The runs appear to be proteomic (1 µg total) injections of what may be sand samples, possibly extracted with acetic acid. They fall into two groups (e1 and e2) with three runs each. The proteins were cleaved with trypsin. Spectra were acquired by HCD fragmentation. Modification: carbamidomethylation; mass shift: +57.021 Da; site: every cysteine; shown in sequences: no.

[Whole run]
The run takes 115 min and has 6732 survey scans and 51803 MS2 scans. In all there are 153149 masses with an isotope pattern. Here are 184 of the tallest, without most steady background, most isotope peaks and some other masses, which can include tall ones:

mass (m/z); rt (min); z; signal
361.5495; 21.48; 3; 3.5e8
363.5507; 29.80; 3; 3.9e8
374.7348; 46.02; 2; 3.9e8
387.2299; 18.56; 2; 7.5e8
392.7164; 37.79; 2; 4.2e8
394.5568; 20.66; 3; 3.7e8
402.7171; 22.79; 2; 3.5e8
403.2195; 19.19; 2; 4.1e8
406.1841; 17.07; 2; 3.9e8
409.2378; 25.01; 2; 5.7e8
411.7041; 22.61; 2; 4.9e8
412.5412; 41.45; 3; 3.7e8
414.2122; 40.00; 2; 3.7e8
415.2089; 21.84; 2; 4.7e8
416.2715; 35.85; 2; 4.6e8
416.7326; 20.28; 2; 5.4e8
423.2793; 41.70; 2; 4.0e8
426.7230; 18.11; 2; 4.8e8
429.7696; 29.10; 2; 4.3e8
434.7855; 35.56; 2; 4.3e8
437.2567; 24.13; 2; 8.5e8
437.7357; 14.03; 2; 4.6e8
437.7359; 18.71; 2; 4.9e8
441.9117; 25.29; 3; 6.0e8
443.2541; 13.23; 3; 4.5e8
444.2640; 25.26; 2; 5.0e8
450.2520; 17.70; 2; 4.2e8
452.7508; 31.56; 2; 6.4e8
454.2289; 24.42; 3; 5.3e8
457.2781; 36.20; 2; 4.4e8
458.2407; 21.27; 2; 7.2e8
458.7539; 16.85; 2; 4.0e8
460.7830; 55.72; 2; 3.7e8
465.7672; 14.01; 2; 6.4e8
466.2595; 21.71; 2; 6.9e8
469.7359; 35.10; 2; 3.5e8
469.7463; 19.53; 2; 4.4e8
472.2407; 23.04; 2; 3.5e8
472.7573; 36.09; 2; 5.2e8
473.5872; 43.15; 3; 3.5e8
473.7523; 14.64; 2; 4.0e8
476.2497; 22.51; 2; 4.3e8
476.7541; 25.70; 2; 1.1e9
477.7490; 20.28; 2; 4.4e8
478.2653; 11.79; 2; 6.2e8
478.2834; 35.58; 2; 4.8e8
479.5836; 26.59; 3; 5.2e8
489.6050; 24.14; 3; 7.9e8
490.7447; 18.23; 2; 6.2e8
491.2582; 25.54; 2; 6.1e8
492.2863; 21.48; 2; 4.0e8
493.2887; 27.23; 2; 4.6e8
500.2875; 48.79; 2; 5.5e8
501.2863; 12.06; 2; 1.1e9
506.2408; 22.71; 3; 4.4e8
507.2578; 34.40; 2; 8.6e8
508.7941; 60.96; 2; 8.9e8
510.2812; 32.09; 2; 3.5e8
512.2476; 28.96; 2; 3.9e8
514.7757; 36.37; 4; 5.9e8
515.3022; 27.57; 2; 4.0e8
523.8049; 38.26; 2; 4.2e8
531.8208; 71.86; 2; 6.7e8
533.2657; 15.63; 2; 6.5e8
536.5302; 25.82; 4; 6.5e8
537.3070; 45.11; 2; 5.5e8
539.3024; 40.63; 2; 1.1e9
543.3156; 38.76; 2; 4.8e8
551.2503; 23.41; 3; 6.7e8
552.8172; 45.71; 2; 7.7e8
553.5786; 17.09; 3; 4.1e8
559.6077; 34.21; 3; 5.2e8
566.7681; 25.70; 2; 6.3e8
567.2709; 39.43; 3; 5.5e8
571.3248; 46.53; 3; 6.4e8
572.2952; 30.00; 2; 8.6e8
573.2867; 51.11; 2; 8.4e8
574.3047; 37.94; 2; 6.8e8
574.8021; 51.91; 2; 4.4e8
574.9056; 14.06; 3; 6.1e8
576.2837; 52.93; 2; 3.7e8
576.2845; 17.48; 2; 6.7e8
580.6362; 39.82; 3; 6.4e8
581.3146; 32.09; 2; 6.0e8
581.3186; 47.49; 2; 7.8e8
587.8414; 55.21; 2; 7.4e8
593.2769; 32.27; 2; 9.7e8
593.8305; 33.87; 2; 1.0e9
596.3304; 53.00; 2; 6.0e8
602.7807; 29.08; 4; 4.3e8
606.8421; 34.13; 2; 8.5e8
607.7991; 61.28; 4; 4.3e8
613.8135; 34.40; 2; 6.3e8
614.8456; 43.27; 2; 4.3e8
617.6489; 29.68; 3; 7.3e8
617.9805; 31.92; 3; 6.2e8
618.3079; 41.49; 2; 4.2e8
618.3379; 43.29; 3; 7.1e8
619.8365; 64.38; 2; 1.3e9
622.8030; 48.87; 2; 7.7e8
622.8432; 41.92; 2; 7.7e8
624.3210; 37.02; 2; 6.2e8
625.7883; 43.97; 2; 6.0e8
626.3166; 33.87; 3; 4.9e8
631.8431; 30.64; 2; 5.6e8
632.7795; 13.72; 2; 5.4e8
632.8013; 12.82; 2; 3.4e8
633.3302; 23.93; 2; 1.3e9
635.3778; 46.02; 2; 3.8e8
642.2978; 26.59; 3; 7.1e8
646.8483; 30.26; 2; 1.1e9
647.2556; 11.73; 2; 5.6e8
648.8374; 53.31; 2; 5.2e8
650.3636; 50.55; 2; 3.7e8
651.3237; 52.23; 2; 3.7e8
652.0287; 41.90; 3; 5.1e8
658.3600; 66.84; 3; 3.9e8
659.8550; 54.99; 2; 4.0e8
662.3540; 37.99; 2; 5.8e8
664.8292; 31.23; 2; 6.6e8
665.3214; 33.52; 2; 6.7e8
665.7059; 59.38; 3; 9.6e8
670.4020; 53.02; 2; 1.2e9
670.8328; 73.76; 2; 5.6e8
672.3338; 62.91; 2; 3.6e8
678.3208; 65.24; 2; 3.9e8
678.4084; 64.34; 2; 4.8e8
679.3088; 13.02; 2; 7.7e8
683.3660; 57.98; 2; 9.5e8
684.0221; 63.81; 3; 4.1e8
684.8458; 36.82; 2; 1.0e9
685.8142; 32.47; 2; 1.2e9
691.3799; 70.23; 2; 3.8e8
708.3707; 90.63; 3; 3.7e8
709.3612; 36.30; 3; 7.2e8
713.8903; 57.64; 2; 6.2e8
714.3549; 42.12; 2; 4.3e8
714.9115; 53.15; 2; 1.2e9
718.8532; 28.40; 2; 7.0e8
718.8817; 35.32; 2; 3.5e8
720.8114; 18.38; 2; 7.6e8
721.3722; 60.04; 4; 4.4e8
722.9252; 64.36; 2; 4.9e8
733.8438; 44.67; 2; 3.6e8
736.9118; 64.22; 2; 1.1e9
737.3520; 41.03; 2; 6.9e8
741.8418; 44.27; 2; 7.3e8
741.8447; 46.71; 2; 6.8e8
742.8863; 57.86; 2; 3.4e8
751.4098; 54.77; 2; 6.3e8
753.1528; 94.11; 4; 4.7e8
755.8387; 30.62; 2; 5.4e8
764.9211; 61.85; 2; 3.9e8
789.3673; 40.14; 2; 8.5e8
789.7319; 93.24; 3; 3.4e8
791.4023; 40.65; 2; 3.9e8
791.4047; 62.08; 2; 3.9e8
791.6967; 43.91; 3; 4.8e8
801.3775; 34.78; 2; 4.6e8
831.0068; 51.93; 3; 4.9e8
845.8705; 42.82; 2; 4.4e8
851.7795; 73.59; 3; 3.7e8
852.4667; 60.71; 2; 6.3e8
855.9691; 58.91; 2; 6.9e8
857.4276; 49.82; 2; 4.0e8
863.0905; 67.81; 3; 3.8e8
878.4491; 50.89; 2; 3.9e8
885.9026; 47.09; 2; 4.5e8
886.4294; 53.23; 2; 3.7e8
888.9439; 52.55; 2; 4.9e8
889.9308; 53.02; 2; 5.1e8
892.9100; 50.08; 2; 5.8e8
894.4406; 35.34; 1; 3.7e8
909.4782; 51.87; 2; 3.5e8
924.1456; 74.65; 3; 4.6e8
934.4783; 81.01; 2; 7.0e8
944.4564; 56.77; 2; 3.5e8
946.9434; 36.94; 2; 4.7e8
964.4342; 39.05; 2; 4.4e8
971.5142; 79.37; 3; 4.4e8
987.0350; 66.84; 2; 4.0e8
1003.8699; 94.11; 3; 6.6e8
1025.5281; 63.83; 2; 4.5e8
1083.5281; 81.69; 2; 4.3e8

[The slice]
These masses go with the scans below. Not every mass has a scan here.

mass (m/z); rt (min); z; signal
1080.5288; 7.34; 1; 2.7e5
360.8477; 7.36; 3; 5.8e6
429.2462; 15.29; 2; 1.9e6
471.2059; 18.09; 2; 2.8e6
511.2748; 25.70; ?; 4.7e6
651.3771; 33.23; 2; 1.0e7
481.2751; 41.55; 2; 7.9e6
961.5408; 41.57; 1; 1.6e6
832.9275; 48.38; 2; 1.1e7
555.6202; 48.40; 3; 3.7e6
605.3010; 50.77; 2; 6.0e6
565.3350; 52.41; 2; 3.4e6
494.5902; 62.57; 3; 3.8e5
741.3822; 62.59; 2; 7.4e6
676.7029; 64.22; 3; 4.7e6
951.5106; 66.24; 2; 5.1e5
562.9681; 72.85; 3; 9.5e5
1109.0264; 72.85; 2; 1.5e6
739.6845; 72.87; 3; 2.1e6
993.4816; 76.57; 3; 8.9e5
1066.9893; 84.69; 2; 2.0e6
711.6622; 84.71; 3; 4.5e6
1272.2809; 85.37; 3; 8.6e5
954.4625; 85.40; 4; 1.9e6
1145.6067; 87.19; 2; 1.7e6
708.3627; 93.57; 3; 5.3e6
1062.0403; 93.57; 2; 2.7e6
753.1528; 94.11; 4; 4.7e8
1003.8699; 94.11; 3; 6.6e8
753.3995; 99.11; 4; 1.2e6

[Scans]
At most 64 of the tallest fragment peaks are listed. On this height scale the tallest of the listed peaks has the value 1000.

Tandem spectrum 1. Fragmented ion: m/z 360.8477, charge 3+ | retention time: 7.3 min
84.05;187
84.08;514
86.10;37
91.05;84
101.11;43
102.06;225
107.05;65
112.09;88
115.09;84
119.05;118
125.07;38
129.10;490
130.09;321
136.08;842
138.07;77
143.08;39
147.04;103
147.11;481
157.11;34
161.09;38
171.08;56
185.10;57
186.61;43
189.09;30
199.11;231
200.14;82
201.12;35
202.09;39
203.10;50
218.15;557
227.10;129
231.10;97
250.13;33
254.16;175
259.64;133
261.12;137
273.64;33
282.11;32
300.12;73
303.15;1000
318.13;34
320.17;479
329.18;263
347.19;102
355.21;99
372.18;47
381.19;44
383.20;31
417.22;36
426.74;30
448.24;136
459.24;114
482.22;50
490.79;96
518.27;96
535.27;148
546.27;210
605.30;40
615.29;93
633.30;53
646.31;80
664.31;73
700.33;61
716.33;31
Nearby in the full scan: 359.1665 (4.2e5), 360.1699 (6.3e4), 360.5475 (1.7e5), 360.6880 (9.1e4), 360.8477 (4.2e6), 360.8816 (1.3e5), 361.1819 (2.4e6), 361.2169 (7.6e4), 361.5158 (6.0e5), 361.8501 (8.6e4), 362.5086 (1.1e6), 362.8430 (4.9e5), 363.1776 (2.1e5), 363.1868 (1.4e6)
Fragment ions: 147.11: y1 +K, 218.15: y2 +A, 347.19: y3 +E, 448.24: y4 +T, 535.27: y5 +S, 664.31: y6 +E, 381.19: y7^2 +P, 459.24: y8^2 +R, 320.17: b2 +YR, 417.22: b3 +P, 546.27: b4 +E, 273.64: b4^2, 633.30: b5 +S, 129.10: y1-18, 130.09: y1-17, 200.14: y2-18, 201.12: y2-17, 329.18: y3-18, 646.31: y6-18, 372.18: y7-18^2, 303.15: b2-17, 615.29: b5-18, 716.33: b6-18, 518.27: a4, 605.30: a5, 161.09: internal ST-28, 171.08: internal ST-18, 189.09: internal ST, 199.11: internal PE-28, 203.10: internal TE-28, 227.10: internal PE, 231.10: internal TE, 254.16: internal RP, 300.12: internal EST-18, 318.13: internal EST, 383.20: internal RPE, 84.05: Imm-E-18, 84.08: Imm-K-17, 101.11: Imm-K, 102.06: Imm-E, 112.09: Imm-R-17, 136.08: Imm-Y
Top candidate: YRPESTEAK - fairly high

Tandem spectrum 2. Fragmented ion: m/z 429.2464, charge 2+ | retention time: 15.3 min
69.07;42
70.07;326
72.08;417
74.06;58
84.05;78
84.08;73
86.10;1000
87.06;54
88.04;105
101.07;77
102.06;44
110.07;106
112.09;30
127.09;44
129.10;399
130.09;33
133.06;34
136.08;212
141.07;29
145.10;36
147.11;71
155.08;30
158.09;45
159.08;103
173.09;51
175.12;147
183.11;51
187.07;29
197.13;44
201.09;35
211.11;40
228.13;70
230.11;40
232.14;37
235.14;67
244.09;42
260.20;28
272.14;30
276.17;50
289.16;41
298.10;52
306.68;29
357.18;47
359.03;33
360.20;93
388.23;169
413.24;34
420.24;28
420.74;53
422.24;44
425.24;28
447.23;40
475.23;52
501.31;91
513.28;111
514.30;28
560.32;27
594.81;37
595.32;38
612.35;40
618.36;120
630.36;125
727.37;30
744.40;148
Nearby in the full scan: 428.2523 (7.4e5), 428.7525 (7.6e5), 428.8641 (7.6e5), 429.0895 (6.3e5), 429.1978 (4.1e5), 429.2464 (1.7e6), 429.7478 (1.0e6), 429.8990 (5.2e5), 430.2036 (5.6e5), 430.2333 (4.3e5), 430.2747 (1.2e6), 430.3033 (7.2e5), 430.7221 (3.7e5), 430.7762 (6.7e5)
Fragment ions: 175.12: y1 +R, 289.16: y2 +N, 388.23: y3 +V, 501.31: y4 +I, 630.36: y5 +E, 744.40: y6 +N, 228.13: b2 +IN, 357.18: b3 +E, 158.09: y1-17, 272.14: y2-17, 612.35: y5-18, 727.37: y6-17, 211.11: b2-17, 420.24: precursor-18^2, 244.09: internal NE, 72.08: Imm-V, 84.05: Imm-E-18, 86.10: Imm-L/I, 87.06: Imm-N, 102.06: Imm-E, 112.09: Imm-R-17
Top candidate: INEIVNR - high

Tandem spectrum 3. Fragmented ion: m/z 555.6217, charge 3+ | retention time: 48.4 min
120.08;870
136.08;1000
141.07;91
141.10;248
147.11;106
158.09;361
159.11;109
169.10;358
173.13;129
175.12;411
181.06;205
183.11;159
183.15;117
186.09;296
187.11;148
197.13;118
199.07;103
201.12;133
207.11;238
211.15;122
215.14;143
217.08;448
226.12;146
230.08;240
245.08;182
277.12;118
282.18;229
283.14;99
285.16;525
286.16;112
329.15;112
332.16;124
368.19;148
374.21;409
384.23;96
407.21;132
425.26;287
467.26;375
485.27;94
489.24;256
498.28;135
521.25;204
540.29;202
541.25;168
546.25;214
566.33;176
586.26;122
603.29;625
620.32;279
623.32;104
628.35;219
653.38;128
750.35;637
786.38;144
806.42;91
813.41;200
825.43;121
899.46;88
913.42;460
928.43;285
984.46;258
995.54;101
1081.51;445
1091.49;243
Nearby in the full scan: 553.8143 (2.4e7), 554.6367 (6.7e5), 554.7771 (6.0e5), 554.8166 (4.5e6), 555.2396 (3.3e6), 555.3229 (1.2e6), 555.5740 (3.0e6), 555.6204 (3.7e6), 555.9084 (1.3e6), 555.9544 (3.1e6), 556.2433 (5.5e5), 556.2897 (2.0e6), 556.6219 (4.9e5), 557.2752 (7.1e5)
Fragment ions: 175.12: y1 +R, 374.21: y3 +AQ, 489.24: y4 +D, 603.29: y5 +N, 750.35: y6 +F, 913.42: y7 +Y, 984.46: y8 +A, 1081.51: y9 +P, 541.25: y9^2, 186.09: b2 +NA, 285.16: b3 +V, 384.23: b4 +V, 485.27: b5 +T, 586.26: y5-17, 467.26: b5-18, 566.33: b6-18, 158.09: a2, 141.10: internal PA-28, 169.10: internal PA, 173.13: internal VT-28, 183.11: internal VT-18, 197.13: internal VP, 201.12: internal VT, 230.08: internal ND, 332.16: internal PAY, 120.08: Imm-F, 136.08: Imm-Y
Top candidate: NAVVTVPAYFNDAQR - high

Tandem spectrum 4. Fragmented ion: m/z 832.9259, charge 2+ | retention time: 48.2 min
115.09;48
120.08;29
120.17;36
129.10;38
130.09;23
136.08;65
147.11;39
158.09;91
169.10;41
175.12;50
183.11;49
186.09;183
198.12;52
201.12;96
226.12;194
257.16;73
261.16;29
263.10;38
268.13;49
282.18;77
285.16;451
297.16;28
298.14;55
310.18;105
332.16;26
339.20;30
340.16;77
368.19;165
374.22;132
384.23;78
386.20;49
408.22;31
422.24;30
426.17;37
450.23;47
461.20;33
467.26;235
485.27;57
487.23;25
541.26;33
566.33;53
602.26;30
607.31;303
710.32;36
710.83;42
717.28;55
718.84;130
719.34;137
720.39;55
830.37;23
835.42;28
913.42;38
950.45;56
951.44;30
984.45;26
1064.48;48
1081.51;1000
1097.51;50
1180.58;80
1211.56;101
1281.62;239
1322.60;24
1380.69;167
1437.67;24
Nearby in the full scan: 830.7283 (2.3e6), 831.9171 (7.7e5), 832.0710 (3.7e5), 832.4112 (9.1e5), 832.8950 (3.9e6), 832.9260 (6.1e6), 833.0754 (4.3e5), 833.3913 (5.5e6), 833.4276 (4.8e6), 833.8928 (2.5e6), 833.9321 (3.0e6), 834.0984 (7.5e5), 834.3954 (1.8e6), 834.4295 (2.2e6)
The same neutral mass as scan 3, at another charge and at about the same time. The peaks in common include that scan's b4, b5, y1, y3, y7, y8, y9 and y9^2.
Fragment ions: 175.12: y1 +R, 374.22: y3 +AQ, 913.42: y7, 984.45: y8 +A, 1081.51: y9 +P, 541.26: y9^2, 1180.58: y10 +V, 1281.62: y11 +T, 1380.69: y12 +V, 186.09: b2 +NA, 285.16: b3 +V, 384.23: b4 +V, 485.27: b5 +T, 1064.48: y9-17, 268.13: b3-17, 467.26: b5-18, 566.33: b6-18, 158.09: a2, 257.16: a3, 169.10: internal PA, 183.11: internal VT-18, 201.12: internal VT, 332.16: internal PAY, 120.08: Imm-F, 136.08: Imm-Y
Top candidate: NAVVTVPAYFNDAQR - high

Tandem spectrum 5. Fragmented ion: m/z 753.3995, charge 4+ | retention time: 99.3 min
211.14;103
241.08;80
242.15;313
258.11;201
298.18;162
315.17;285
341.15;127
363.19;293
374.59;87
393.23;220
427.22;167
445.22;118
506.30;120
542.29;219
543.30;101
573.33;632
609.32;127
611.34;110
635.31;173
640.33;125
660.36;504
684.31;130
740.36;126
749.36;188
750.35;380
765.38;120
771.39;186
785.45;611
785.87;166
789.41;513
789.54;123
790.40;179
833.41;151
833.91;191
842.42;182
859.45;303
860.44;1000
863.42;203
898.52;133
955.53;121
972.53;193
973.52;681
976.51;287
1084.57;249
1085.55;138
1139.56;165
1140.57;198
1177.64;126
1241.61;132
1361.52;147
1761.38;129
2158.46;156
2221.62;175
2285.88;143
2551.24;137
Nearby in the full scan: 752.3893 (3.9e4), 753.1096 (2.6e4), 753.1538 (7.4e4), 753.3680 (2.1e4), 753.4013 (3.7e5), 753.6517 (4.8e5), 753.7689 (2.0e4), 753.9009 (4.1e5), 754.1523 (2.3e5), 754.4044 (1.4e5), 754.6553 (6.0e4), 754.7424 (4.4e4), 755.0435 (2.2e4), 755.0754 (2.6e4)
Fragment ions: 363.19: y3 +SEK, 573.33: y5 +PL, 660.36: y6 +S, 789.41: y7 +Q[Deamidated], 860.44: y8 +A, 973.52: y9 +L, 315.17: b3 +SVQ, 785.87: b14^2, 842.42: b15^2 +L, 771.39: y7-18, 542.29: y10-18^2, 640.33: b6-18, 833.41: b15-18^2, 211.14: internal PL, 242.15: internal IQ, 258.11: internal QE, 298.18: internal SPL, 427.22: internal Q[Deamidated]SPL, 833.91: b15-18^2 isotope
Top candidate: SVQETLYPSEHIADLLIQLAQ[Deamidated]SPLSEK - fairly high

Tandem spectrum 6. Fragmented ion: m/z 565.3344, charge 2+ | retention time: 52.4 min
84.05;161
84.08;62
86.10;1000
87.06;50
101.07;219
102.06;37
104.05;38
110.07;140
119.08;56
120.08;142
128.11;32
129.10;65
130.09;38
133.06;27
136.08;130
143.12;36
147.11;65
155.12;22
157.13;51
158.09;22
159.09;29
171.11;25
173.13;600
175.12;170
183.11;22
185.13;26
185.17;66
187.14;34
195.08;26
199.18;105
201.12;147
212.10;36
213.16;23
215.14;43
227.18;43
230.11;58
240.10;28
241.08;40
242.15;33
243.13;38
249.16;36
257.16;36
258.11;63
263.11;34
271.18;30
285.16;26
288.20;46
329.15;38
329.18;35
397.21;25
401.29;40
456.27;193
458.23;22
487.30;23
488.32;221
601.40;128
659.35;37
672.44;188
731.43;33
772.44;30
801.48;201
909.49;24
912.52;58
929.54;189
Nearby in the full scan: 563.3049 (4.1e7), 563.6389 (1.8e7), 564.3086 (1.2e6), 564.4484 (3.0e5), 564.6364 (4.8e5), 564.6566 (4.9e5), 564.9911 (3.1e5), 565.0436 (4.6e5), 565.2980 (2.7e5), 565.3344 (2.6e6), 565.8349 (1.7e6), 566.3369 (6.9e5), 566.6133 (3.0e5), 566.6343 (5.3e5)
Fragment ions: 175.12: y1 +R, 288.20: y2 +L, 401.29: y3 +I, 488.32: y4 +S, 601.40: y5 +I, 672.44: y6 +A, 801.48: y7 +E, 929.54: y8 +Q, 201.12: b2 +SI, 329.18: b3 +Q, 458.23: b4 +E, 158.09: y1-17, 271.18: y2-17, 912.52: y8-17, 456.27: y8-18^2, 183.11: b2-18, 173.13: a2, 157.13: internal AI-28, 185.13: internal AI, 199.18: internal IL-28, 227.18: internal IL, 230.11: internal QE-28, 240.10: internal QE-18, 242.15: internal IQ, 258.11: internal QE, 329.15: internal QEA, 84.05: Imm-E-18, 86.10: Imm-L/I, 101.07: Imm-Q, 102.06: Imm-E
Top candidate: SIQEAISILR - high

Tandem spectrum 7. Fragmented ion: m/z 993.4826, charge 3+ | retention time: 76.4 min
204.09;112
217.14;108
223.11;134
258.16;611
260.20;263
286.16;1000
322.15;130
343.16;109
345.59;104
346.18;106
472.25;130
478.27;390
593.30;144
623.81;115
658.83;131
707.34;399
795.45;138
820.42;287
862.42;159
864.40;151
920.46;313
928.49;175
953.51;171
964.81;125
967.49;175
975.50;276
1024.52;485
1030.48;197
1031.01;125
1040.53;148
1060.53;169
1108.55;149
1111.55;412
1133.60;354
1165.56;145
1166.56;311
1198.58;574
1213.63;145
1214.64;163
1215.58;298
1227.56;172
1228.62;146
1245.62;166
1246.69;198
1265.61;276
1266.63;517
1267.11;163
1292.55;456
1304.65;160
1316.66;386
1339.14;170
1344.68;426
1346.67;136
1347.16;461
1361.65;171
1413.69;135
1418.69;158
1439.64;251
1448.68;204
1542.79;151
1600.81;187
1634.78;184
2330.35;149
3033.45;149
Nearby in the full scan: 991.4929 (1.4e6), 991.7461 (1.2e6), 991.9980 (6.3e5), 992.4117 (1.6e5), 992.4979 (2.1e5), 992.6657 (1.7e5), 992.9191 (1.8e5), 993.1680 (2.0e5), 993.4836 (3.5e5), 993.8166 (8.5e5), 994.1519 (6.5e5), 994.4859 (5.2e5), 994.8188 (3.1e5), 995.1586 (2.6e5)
Fragment ions: 260.20: y2 +IK, 478.27: y4 +SM, 593.30: y5 +D, 707.34: y6 +N, 820.42: y7 +I, 967.49: y8 +F, 1024.52: y9 +G, 1111.55: y10 +S, 1198.58: y11 +S, 1361.65: y12 +Y, 1448.68: y13 +S, 1634.78: y14 +W, 1165.56: y20^2, 1265.61: y22^2 +TV, 1347.16: y23^2 +Y, 286.16: b2 +VW, 920.46: b7, 1213.63: b10 +PPV, 1344.68: b11 +M, 258.16: a2, 343.16: internal IND, 1214.64: b10 isotope
Top candidate: VWYTVDRPPVMWSYSSGFINDSMIK - high

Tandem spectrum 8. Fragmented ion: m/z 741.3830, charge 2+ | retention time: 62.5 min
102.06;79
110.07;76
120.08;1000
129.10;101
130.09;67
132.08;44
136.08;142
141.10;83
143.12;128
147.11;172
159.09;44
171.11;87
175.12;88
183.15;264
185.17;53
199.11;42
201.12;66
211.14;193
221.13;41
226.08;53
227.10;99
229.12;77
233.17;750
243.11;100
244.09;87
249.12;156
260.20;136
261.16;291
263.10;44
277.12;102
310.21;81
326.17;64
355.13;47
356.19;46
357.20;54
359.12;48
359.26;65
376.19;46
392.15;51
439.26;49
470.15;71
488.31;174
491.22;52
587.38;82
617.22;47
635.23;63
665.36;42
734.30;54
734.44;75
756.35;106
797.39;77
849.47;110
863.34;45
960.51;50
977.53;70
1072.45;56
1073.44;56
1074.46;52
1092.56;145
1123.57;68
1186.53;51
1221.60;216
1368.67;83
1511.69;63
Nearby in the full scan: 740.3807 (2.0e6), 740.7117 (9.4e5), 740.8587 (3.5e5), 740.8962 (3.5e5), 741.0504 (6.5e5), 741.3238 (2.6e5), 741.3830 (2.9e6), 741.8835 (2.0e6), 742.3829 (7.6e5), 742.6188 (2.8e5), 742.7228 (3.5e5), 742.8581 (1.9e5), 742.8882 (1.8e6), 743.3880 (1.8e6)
Fragment ions: 147.11: y1 +K, 260.20: y2 +L, 359.26: y3 +V, 488.31: y4 +E, 587.38: y5 +V, 734.44: y6 +F, 849.47: y7 +D, 977.53: y8 +Q, 1092.56: y9 +D, 1221.60: y10 +E, 1368.67: y11 +F, 261.16: b2 +IF, 129.10: y1-18, 130.09: y1-17, 960.51: y8-17, 233.17: a2, 201.12: internal VE-28, 229.12: internal VE, 244.09: internal DQ, 249.12: internal FE-28, 263.10: internal DF, 277.12: internal FE, 359.12: internal DQD, 376.19: internal FVE, 392.15: internal FED, 491.22: internal DFVE, 102.06: Imm-E, 120.08: Imm-F
Top candidate: IFEDQDFVEVLK - high

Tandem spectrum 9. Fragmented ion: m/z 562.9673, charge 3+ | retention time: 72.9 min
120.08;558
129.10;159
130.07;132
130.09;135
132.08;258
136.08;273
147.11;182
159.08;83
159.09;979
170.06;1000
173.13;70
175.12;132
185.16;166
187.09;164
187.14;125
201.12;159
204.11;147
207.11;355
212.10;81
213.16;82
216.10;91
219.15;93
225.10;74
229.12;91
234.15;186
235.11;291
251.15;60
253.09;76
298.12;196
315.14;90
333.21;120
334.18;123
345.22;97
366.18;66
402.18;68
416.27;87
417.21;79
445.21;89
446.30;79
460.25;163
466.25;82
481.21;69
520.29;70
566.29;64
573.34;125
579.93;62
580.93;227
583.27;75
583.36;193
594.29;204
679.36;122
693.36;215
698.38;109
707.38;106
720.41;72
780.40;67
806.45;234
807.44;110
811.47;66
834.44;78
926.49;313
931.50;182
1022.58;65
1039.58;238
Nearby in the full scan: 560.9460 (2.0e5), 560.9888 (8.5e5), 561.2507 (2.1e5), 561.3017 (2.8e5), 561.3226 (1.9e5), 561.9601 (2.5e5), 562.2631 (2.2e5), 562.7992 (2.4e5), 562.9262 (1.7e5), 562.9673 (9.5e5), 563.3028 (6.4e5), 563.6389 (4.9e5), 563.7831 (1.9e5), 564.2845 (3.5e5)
Fragment ions: 147.11: y1 +K, 234.15: y2 +S, 333.21: y3 +V, 446.30: y4 +L, 583.36: y5 +H, 698.38: y6 +D, 811.47: y7 +L, 926.49: y8 +D, 1039.58: y9 +L, 520.29: y9^2, 315.14: b2 +WQ, 402.18: b3 +S, 129.10: y1-18, 130.09: y1-17, 298.12: b2-17, 334.18: internal SFV, 366.18: internal LDH, 120.08: Imm-F, 159.09: Imm-W
Top candidate: WQSFVLDLDHLVSK - high

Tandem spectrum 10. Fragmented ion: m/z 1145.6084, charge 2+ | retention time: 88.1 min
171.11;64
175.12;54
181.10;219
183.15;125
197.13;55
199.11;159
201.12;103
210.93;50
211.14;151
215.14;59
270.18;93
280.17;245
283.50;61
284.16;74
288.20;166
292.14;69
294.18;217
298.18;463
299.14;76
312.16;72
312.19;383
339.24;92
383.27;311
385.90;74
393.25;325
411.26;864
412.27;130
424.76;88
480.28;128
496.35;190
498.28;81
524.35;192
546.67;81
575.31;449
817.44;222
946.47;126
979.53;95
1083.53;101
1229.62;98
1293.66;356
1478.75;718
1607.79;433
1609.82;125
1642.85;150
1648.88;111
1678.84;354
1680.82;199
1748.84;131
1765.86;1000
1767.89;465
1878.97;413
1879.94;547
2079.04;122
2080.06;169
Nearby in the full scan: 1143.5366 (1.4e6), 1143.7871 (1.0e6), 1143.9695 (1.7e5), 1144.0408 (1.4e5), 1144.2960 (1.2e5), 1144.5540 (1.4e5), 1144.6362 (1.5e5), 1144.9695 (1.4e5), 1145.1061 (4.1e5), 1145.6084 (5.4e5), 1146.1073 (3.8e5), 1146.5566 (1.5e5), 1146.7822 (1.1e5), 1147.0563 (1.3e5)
Fragment ions: -
Top candidate: no confident match
Seems to contain ions of: IPTVISAEGQFSLELEGTELR/2 at m/z 1145.10, with 175.12: y1, 211.14: b2, 288.20: y2, 312.19: b3, 411.26: b4, 524.35: b5, 575.31: y5, 817.44: y7, 1478.75: y13, 1607.79: y14, 1678.84: y15, 1765.86: y16

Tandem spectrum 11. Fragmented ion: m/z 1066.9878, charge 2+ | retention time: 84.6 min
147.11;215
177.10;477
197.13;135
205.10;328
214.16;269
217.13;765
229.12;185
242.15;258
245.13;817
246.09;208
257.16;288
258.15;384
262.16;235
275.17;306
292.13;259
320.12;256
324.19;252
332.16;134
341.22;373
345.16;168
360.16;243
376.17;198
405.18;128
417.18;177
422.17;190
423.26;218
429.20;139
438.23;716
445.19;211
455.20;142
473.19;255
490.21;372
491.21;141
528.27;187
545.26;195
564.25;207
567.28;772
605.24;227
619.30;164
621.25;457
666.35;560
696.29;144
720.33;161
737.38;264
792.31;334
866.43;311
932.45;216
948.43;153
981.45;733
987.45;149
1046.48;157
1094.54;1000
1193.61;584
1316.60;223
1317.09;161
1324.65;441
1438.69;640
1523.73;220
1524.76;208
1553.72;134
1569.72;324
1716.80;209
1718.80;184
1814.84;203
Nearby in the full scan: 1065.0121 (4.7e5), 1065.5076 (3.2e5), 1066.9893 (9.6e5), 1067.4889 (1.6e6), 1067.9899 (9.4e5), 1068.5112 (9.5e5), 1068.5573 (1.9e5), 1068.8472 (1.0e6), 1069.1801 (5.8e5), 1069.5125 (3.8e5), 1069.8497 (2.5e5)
Fragment ions: 147.11: y1 +K, 275.17: y2 +Q, 438.23: y3 +Y, 567.28: y4 +E, 666.35: y5 +V, 737.38: y6 +A, 866.43: y7 +E, 981.45: y8 +D, 1094.54: y9 +I, 1193.61: y10 +V, 1324.65: y11 +M, 1438.69: y12 +N, 1569.72: y13 +M, 1716.80: y14 +F, 205.10: b2 +GF, 320.12: b3 +D, 417.18: b4 +P, 564.25: b5 +F, 257.16: y2-18, 258.15: y2-17, 792.31: b7-17, 177.10: a2, 292.13: a3, 217.13: internal PF-28, 229.12: internal ID, 245.13: internal PF, 246.09: internal MN, 345.16: internal NMV, 360.16: internal FDP, 376.17: internal PFM, 429.20: internal IDEA, 490.21: internal PFMN, 621.25: internal PFMNM
Top candidate: GFDPFMNMVIDEAVEYQK - high

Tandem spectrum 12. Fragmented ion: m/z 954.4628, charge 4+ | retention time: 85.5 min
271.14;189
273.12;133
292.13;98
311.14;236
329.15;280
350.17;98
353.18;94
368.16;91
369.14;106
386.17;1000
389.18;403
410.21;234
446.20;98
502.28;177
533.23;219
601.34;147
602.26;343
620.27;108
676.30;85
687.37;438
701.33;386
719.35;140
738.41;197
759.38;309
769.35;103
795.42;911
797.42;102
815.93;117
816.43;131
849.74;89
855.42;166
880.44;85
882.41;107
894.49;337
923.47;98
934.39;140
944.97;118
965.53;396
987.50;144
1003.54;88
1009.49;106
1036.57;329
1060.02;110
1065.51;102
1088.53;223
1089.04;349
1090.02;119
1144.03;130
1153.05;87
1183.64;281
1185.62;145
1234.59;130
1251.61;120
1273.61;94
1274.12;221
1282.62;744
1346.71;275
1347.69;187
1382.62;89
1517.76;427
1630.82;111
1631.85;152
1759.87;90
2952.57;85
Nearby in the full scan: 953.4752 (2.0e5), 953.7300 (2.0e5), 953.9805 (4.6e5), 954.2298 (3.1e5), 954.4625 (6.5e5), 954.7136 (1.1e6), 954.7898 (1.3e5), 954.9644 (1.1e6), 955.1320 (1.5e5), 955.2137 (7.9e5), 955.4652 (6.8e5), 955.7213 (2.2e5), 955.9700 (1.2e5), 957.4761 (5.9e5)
Fragment ions: 502.28: y4, 601.34: y5 +V, 738.41: y6 +H, 795.42: y7 +G, 894.49: y8 +V, 965.53: y9 +A, 1036.57: y10 +A, 1183.64: y11 +F, 1346.71: y12 +Y, 1517.76: y14 +GN, 759.38: y14^2, 1630.82: y15 +I, 815.93: y15^2, 1759.87: y16 +E, 880.44: y16^2, 944.97: y17^2 +E, 1009.49: y18^2 +E, 1060.02: y19^2 +T, 1088.53: y20^2 +G, 1282.62: y23^2 +PYQ, 855.42: y23^3, 1234.59: y34^3, 329.15: b3 +[Acetyl]-ASQ, 386.17: b4 +G, 533.23: b5 +F, 620.27: b6 +S, 882.41: b8 +VY, 1251.61: b12, 1144.03: y21-17^2, 1273.61: y23-18^2, 1274.12: y23-17^2, 311.14: b3-18, 368.16: b4-18, 369.14: b4-17, 602.26: b6-18, 701.33: b7-18, 271.14: internal VGN, 273.12: internal SQG, 292.13: internal YQ, 350.17: internal SVY, 389.18: internal PYQ, 446.20: internal PYQG, 676.30: internal PYQGTE, 816.43: y15^2 isotope, 1089.04: y20^2 isotope
Top candidate: [Acetyl]-ASQGFSVYVGNVPYQGTEEEIGNYFAAVGHVNNVR - high

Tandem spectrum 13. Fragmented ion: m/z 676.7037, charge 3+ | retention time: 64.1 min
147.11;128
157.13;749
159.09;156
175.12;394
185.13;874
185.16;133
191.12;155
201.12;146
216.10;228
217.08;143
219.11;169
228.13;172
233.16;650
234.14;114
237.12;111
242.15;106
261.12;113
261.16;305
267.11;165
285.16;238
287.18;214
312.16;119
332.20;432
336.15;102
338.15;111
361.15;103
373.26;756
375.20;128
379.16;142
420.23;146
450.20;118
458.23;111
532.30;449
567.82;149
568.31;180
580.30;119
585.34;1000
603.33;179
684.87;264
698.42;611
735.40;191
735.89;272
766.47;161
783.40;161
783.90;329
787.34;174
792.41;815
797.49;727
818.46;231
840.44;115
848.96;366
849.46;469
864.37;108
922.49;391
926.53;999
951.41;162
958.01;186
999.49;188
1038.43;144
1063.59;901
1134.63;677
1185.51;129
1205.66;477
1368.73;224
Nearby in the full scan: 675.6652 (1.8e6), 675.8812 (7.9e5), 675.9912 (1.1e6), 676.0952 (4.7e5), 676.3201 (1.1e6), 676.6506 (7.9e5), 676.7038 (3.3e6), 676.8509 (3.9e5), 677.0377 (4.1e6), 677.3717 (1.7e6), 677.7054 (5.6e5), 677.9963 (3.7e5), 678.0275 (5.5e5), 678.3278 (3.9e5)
Fragment ions: 175.12: y1 +R, 373.26: y3 +VV, 585.34: y5 +PD, 698.42: y6 +L, 797.49: y7 +V, 926.53: y8 +E, 1063.59: y9 +H, 532.30: y9^2, 1134.63: y10 +A, 567.82: y10^2, 1205.66: y11 +A, 603.33: y11^2, 1368.73: y12 +Y, 684.87: y12^2, 792.41: y14^2 +NT, 848.96: y15^2 +L, 922.49: y16^2 +F, 958.01: y17^2 +A, 185.13: b2 +LA, 332.20: b3 +F, 568.31: y5-17, 783.40: y14-18^2, 783.90: y14-17^2, 840.44: y15-17^2, 157.13: a2, 191.12: internal AF-28, 216.10: internal NT, 219.11: internal AF, 228.13: internal LN, 233.16: internal FL-28, 261.16: internal FL, 267.11: internal HE, 312.16: internal PDV, 336.15: internal TYA, 338.15: internal AHE, 361.15: internal NTY-18, 375.20: internal FLN, 379.16: internal NTY, 450.20: internal NTYA, 849.46: y15^2 isotope
Top candidate: LAFLNTYAAHEVLPDVVR - high

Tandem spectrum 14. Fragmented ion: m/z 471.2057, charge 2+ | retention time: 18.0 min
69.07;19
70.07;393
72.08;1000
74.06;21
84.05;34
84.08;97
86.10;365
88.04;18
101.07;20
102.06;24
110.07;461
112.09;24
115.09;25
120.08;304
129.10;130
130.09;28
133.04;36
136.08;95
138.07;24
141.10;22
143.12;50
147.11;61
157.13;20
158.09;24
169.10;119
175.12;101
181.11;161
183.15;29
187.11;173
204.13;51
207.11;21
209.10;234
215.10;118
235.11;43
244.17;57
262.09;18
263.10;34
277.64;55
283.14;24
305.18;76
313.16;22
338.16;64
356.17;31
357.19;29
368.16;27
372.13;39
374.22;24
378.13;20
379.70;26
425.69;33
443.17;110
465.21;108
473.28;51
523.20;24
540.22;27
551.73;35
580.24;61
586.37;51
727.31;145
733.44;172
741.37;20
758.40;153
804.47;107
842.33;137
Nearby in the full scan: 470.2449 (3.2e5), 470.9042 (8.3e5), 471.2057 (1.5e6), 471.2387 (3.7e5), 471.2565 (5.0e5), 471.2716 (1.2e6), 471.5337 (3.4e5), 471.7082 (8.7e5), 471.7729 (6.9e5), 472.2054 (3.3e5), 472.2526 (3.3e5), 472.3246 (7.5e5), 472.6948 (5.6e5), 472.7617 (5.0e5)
Fragment ions: 147.11: y1 +K, 204.13: y2 +G, 305.18: y3 +T, 465.21: y4 +C, 580.24: y5 +D, 727.31: y6 +F, 842.33: y7 +D, 215.10: b2 +VD, 129.10: y1-18, 130.09: y1-17, 187.11: a2, 378.13: internal DFD, 72.08: Imm-V, 74.06: Imm-T, 84.08: Imm-K-17, 88.04: Imm-D, 120.08: Imm-F, 133.04: Imm-C(cam)
Top candidate: VDFDCTGK - high

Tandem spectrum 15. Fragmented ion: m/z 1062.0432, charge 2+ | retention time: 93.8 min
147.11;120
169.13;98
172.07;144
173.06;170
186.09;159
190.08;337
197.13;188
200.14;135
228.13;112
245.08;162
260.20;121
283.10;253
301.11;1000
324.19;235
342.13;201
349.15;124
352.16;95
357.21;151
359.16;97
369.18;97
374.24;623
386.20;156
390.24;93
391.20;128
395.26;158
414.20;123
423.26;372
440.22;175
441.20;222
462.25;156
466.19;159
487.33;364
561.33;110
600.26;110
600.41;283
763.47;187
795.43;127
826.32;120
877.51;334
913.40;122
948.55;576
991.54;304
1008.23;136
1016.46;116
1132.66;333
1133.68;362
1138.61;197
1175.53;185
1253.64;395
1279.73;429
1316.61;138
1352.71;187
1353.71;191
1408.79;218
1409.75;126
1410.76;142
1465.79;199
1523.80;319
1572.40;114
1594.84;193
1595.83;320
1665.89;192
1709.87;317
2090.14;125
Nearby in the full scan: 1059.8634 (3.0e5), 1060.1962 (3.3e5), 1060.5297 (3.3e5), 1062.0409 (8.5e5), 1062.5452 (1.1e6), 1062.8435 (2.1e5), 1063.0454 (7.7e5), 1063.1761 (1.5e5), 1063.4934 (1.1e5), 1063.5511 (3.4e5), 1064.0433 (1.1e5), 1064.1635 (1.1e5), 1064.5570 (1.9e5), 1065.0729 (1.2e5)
Fragment ions: 147.11: y1 +K, 260.20: y2 +L, 374.24: y3 +N, 487.33: y4 +I, 600.41: y5 +L, 763.47: y6 +Y, 877.51: y7 +N, 948.55: y8 +A, 1132.66: y10 +AL, 1279.73: y11 +F, 1408.79: y12 +E, 1523.80: y13 +D, 1594.84: y14 +A, 1709.87: y15 +D, 173.06: b2 +DG, 301.11: b3 +Q, 414.20: b4 +L, 600.26: b6 +DA, 1175.53: b11, 357.21: y3-17, 283.10: b3-18, 826.32: b8-18, 386.20: a4, 186.09: internal GQ, 200.14: internal IN-28, 228.13: internal IN, 245.08: internal DE, 349.15: internal ANY, 390.24: internal YLI, 391.20: internal NYL, 1133.68: y10 isotope, 1595.83: y14 isotope
Top candidate: DGQLDADEFALANYLINLK - high

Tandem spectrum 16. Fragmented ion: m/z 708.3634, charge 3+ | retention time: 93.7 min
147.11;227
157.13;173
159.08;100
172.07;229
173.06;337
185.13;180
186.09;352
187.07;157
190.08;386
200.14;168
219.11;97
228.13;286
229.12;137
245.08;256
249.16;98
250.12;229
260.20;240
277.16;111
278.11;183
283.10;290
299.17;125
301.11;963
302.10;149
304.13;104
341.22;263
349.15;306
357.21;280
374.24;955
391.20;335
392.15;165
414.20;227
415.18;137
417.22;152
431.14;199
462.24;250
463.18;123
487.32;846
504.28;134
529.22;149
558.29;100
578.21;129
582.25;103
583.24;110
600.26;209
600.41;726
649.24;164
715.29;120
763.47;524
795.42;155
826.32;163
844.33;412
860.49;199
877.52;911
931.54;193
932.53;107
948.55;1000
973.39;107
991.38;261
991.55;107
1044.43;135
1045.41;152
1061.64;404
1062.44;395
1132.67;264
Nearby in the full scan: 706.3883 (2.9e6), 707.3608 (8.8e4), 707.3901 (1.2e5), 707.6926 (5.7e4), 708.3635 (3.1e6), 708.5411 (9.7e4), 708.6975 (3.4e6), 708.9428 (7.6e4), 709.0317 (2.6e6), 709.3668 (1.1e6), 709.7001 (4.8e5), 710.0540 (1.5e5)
The same neutral mass as scan 15, at another charge and at about the same time. Shared peaks include that scan's y2, y3, y4, y5, y6, y7, y8 and y10.
Fragment ions: 147.11: y1 +K, 260.20: y2 +L, 374.24: y3 +N, 487.32: y4 +I, 600.41: y5 +L, 763.47: y6 +Y, 877.52: y7 +N, 948.55: y8 +A, 1061.64: y9 +L, 1132.67: y10 +A, 173.06: b2 +DG, 301.11: b3 +Q, 414.20: b4 +L, 529.22: b5 +D, 600.26: b6 +A, 715.29: b7 +D, 844.33: b8 +E, 1062.44: b10 +FA, 357.21: y3-17, 860.49: y7-17, 283.10: b3-18, 582.25: b6-18, 583.24: b6-17, 826.32: b8-18, 973.39: b9-18, 1044.43: b10-18, 1045.41: b10-17, 157.13: internal AL-28, 159.08: internal DA-28, 185.13: internal AL, 186.09: internal GQ, 187.07: internal DA, 200.14: internal IN-28, 219.11: internal FA, 228.13: internal IN, 229.12: internal LD, 245.08: internal DE, 249.16: internal YL-28, 250.12: internal NY-28, 277.16: internal YL, 278.11: internal NY, 299.17: internal GQL, 302.10: internal DAD, 341.22: internal LIN, 349.15: internal ANY, 391.20: internal NYL, 392.15: internal DEF, 415.18: internal LDAD, 431.14: internal DADE, 462.24: internal LANY, 463.18: internal ADEF, 504.28: internal NYLI
Top candidate: DGQLDADEFALANYLINLK - high

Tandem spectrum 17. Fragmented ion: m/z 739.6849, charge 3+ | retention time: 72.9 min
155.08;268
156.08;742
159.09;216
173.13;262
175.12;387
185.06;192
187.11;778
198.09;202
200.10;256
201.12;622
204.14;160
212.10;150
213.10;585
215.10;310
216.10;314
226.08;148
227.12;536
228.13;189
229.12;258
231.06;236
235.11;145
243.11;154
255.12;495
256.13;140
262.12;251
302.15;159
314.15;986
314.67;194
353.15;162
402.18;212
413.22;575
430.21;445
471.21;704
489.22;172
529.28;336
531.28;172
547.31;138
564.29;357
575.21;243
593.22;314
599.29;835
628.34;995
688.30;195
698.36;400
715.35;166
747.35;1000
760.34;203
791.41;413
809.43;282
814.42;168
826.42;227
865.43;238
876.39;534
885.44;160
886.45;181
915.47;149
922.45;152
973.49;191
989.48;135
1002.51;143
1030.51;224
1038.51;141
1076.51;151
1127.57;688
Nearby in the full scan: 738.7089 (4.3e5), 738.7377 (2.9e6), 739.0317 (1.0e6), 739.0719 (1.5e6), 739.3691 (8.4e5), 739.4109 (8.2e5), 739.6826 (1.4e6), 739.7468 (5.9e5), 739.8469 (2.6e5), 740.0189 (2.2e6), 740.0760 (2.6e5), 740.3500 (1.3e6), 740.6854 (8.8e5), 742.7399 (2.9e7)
Fragment ions: 156.08: y1 +H, 213.10: y2 +G, 314.15: y3 +T, 413.22: y4 +V, 599.29: y5 +W, 698.36: y6 +V, 826.42: y7 +Q, 973.49: y8 +F, 1030.51: y9 +G, 1127.57: y10 +P, 564.29: y10^2, 231.06: b2 +DD, 593.22: b5 +FNT, 575.21: b5-18, 688.30: b6-18, 302.15: internal PGF, 430.21: internal PGFQ, 529.28: internal PGFQV, 715.35: internal PGFQVW, 159.09: Imm-W
Top candidate: DDFNTLAAQNPGFQVWVTGH - high

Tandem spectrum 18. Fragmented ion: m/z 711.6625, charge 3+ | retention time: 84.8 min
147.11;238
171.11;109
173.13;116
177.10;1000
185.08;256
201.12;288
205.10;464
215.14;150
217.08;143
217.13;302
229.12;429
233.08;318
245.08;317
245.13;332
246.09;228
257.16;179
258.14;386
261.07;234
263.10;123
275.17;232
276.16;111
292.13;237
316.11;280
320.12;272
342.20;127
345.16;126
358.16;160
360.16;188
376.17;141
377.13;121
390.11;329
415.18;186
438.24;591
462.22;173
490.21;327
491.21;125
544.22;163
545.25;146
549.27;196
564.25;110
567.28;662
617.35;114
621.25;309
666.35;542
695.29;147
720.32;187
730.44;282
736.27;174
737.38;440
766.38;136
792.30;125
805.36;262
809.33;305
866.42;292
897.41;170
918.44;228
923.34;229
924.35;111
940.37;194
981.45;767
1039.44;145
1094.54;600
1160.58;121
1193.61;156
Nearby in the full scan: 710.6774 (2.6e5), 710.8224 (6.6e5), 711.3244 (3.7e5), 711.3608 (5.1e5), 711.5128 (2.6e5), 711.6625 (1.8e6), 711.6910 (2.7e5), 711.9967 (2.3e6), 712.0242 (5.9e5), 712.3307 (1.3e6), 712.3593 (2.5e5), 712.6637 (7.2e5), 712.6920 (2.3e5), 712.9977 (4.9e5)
Same neutral mass as scan 11, in a different charge state and at about the same time. Recurring here: scan 11's y3, y4, y5, y6, y7, y8, y9 and y10.
Fragment ions: 147.11: y1 +K, 275.17: y2 +Q, 438.24: y3 +Y, 567.28: y4 +E, 666.35: y5 +V, 737.38: y6 +A, 866.42: y7 +E, 981.45: y8 +D, 1094.54: y9 +I, 1193.61: y10 +V, 205.10: b2 +GF, 320.12: b3 +D, 564.25: b5 +PF, 695.29: b6 +M, 809.33: b7 +N, 940.37: b8 +M, 1039.44: b9 +V, 257.16: y2-18, 258.14: y2-17, 549.27: y4-18, 792.30: b7-17, 923.34: b8-17, 177.10: a2, 292.13: a3, 171.11: internal AV, 201.12: internal ID-28, 217.08: internal DE-28, 217.13: internal PF-28, 229.12: internal ID, 245.08: internal DE, 245.13: internal PF, 246.09: internal MN, 263.10: internal FD, 316.11: internal DEA, 345.16: internal NMV, 358.16: internal IDE, 360.16: internal FDP, 376.17: internal PFM, 377.13: internal MNM, 415.18: internal DEAV, 490.21: internal PFMN, 621.25: internal PFMNM, 720.32: internal PFMNMV
Top candidate: GFDPFMNMVIDEAVEYQK - high

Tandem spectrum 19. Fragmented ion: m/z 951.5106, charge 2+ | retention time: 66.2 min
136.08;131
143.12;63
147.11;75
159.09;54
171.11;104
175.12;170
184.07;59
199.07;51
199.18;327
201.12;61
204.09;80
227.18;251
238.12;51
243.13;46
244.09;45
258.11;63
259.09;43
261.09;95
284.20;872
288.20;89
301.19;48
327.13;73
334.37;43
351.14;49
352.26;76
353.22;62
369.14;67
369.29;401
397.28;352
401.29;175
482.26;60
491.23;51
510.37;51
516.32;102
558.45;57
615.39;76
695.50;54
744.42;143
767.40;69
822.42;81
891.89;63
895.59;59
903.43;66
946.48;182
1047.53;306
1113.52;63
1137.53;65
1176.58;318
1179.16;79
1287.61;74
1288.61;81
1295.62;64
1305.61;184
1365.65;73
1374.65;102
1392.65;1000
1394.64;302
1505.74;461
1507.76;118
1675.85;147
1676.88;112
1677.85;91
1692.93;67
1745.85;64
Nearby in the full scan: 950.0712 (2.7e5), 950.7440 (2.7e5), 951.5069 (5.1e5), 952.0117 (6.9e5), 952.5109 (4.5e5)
Fragment ions: 175.12: y1 +R, 288.20: y2 +I, 401.29: y3 +I, 516.32: y4 +D, 615.39: y5 +V, 744.42: y6 +E, 946.48: y8 +SD, 1047.53: y9 +T, 1176.58: y10 +E, 1305.61: y11 +E, 1392.65: y12 +S, 1505.74: y13 +I, 1675.85: y15 +GL, 227.18: b2 +IL, 284.20: b3 +G, 397.28: b4 +L, 510.37: b5 +I, 1374.65: y12-18, 199.18: a2, 369.29: a4, 143.12: internal LG-28, 171.11: internal LG, 201.12: internal IS, 259.09: internal EE
Top candidate: ILGLISEETSDEVDIIR - high

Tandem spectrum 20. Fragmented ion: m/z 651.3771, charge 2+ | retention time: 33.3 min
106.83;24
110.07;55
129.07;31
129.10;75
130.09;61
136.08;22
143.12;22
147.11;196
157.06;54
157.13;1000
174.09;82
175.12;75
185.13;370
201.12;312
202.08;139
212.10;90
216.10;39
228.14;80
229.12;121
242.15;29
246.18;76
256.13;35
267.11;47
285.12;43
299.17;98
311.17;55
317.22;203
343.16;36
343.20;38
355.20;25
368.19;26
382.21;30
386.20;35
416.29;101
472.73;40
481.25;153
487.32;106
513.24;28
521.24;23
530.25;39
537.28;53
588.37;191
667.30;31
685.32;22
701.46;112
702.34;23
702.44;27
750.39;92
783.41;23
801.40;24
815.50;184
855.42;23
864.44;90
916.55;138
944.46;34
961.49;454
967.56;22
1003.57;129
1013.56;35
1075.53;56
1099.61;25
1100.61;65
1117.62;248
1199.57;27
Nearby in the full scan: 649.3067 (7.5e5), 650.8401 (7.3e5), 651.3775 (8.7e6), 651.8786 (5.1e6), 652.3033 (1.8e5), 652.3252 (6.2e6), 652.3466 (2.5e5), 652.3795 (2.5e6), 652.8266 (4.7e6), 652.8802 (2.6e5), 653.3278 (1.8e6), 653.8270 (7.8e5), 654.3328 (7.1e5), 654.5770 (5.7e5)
Fragment ions: 147.11: y1 +K, 246.18: y2 +V, 317.22: y3 +A, 416.29: y4 +V, 487.32: y5 +A, 588.37: y6 +T, 701.46: y7 +L, 815.50: y8 +N, 916.55: y9 +T, 1003.57: y10 +S, 1117.62: y11 +N, 185.13: b2 +AI, 299.17: b3 +N, 386.20: b4 +S, 129.10: y1-18, 130.09: y1-17, 1099.61: y11-18, 368.19: b4-18, 157.13: a2, 174.09: internal NS-28, 202.08: internal NS, 216.10: internal TN, 228.14: internal IN, 242.15: internal AVA, 343.20: internal TAVA
Top candidate: AINSTNLTAVAVK - high
Another precursor seems to contribute: DLNPNVNSFQR/2 at m/z 652.32, with 175.12: y1, 229.12: b2, 343.16: b3, 537.28: y4, 750.39: y6, 864.44: y7, 961.49: y8, 1075.53: y9

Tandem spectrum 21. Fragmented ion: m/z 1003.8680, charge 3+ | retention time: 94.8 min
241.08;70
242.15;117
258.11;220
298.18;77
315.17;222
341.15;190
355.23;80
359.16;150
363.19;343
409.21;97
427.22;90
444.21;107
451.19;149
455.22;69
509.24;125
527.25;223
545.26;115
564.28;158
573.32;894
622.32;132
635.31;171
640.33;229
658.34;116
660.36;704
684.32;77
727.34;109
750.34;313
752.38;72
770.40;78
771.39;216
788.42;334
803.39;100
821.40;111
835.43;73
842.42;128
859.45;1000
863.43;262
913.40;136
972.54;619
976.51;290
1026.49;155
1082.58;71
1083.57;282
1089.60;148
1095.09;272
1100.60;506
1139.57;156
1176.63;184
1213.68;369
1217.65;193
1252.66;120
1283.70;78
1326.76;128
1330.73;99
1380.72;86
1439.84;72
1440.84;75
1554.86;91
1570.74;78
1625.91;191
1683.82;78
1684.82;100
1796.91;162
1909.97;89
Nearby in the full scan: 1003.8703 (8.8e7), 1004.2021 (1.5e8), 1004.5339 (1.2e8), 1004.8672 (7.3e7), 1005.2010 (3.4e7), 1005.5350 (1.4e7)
Compared with scan 5, this peptide measures about 0.99 Da lighter. Shared peaks include that scan's b3, b15^2, y3, y5 and y6. Shifted by that mass: scan 5's y7 to 788.42, y8 to 859.45, y9 to 972.54.
Fragment ions: 363.19: y3 +SEK, 573.32: y5 +PL, 660.36: y6 +S, 788.42: y7 +Q, 859.45: y8 +A, 972.54: y9 +L, 1100.60: y10 +Q, 1213.68: y11 +I, 1326.76: y12 +L, 1439.84: y13 +L, 1554.86: y14 +D, 1625.91: y15 +A, 1095.09: y20^2, 1176.63: y21^2 +Y, 1283.70: y23^2 +TL, 315.17: b3 +SVQ, 444.21: b4 +E, 545.26: b5 +T, 658.34: b6 +L, 821.40: b7 +Y, 1570.74: b14, 1683.82: b15 +L, 842.42: b15^2, 1796.91: b16 +L, 770.40: y7-18, 771.39: y7-17, 1082.58: y10-18, 1083.57: y10-17, 527.25: b5-18, 640.33: b6-18, 803.39: b7-18, 242.15: internal IQ, 258.11: internal QE, 298.18: internal SPL, 341.15: internal QET-18, 355.23: internal LIQ, 359.16: internal QET, 427.22: internal PLSE, 451.19: internal PSEH, 564.28: internal PSEHI, 635.31: internal PSEHIA, 1440.84: y13 isotope, 1684.82: b15 isotope
Top candidate: SVQETLYPSEHIADLLIQLAQSPLSEK - high

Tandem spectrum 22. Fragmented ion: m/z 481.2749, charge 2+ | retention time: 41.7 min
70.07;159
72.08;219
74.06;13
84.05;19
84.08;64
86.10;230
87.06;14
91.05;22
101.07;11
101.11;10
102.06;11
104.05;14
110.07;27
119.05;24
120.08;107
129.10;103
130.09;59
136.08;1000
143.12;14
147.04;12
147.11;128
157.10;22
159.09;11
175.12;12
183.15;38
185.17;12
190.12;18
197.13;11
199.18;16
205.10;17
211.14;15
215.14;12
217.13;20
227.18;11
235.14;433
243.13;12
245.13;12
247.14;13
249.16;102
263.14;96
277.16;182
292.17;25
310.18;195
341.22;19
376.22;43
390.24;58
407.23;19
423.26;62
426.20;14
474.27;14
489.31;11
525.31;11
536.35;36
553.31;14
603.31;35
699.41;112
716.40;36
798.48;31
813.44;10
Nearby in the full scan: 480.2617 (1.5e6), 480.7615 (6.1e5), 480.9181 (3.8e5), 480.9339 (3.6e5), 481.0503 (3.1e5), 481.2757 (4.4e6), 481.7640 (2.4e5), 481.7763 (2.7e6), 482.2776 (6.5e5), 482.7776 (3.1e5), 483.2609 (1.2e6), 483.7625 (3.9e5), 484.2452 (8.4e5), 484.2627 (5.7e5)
Fragment ions: 147.11: y1 +K, 310.18: y2 +Y, 423.26: y3 +I, 536.35: y4 +L, 699.41: y5 +Y, 798.48: y6 +V, 263.14: b2 +YV, 426.20: b3 +Y, 129.10: y1-18, 130.09: y1-17, 292.17: y2-18, 245.13: b2-18, 235.14: a2, 199.18: internal LI-28, 227.18: internal LI, 249.16: internal YL-28, 277.16: internal YL, 376.22: internal VYL, 390.24: internal YLI, 489.31: internal VYLI, 72.08: Imm-V, 84.08: Imm-K-17, 86.10: Imm-L/I, 101.11: Imm-K, 136.08: Imm-Y
Top candidate: YVYLIYK - high

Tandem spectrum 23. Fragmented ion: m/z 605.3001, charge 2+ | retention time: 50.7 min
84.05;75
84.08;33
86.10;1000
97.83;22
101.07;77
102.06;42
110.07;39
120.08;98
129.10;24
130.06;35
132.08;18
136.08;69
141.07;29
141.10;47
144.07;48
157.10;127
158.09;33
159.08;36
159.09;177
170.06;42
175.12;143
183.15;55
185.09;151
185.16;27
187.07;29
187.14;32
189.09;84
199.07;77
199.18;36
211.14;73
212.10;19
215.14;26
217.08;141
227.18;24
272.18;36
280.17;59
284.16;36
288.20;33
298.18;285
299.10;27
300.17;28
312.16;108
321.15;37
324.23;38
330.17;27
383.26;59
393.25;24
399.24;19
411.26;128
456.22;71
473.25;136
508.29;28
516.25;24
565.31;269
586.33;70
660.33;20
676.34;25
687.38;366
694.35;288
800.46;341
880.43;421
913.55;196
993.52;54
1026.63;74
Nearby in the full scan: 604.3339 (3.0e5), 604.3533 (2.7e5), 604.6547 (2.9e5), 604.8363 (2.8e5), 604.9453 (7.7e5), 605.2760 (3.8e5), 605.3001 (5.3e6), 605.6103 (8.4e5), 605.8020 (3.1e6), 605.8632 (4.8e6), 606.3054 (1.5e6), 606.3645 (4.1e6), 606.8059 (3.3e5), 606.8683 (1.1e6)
Fragment ions: 175.12: y1 +R, 508.29: y4 +GLY, 565.31: y5 +G, 694.35: y6 +E, 880.43: y7 +W, 993.52: y8 +I, 217.08: b2 +DT, 330.17: b3 +I, 516.25: b4 +W, 158.09: y1-17, 321.15: y2-17, 676.34: y6-18, 199.07: b2-18, 312.16: b3-18, 189.09: a2, 159.08: internal EG-28, 187.07: internal EG, 187.14: internal TI-28, 215.14: internal TI, 272.18: internal IW-28, 300.17: internal IW, 84.05: Imm-E-18, 86.10: Imm-L/I, 102.06: Imm-E, 136.08: Imm-Y, 159.09: Imm-W
Top candidate: DTIWEGGLYR - high
Another precursor seems to contribute: SPLLITLPNSR/2 at m/z 605.86, with 185.09: b2, 298.18: b3, 411.26: b4, 473.25: y4, 586.33: y5, 687.38: y6, 800.46: y7, 913.55: y8, 1026.63: y9

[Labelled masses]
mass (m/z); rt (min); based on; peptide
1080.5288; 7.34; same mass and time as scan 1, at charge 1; YRPESTEAK
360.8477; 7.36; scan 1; YRPESTEAK
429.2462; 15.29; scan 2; INEIVNR
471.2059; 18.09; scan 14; VDFDCTGK
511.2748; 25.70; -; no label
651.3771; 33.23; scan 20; AINSTNLTAVAVK
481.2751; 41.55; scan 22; YVYLIYK
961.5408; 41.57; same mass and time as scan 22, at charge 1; YVYLIYK
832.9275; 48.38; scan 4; NAVVTVPAYFNDAQR
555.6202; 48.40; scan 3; NAVVTVPAYFNDAQR
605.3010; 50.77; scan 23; DTIWEGGLYR
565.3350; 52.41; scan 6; SIQEAISILR
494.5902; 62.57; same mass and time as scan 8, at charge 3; IFEDQDFVEVLK
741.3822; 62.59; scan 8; IFEDQDFVEVLK
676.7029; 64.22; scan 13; LAFLNTYAAHEVLPDVVR
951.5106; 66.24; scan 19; ILGLISEETSDEVDIIR
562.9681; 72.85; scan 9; WQSFVLDLDHLVSK
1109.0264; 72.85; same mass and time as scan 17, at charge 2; DDFNTLAAQNPGFQVWVTGH
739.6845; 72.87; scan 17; DDFNTLAAQNPGFQVWVTGH
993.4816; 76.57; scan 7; VWYTVDRPPVMWSYSSGFINDSMIK
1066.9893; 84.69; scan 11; GFDPFMNMVIDEAVEYQK
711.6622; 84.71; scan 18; GFDPFMNMVIDEAVEYQK
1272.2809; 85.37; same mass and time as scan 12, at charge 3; [Acetyl]-ASQGFSVYVGNVPYQGTEEEIGNYFAAVGHVNNVR
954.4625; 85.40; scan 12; [Acetyl]-ASQGFSVYVGNVPYQGTEEEIGNYFAAVGHVNNVR
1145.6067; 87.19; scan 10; no label
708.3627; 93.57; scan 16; DGQLDADEFALANYLINLK
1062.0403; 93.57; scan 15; DGQLDADEFALANYLINLK
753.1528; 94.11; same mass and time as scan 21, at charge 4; SVQETLYPSEHIADLLIQLAQSPLSEK
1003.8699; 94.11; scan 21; SVQETLYPSEHIADLLIQLAQSPLSEK
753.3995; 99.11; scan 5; SVQETLYPSEHIADLLIQLAQ[Deamidated]SPLSEK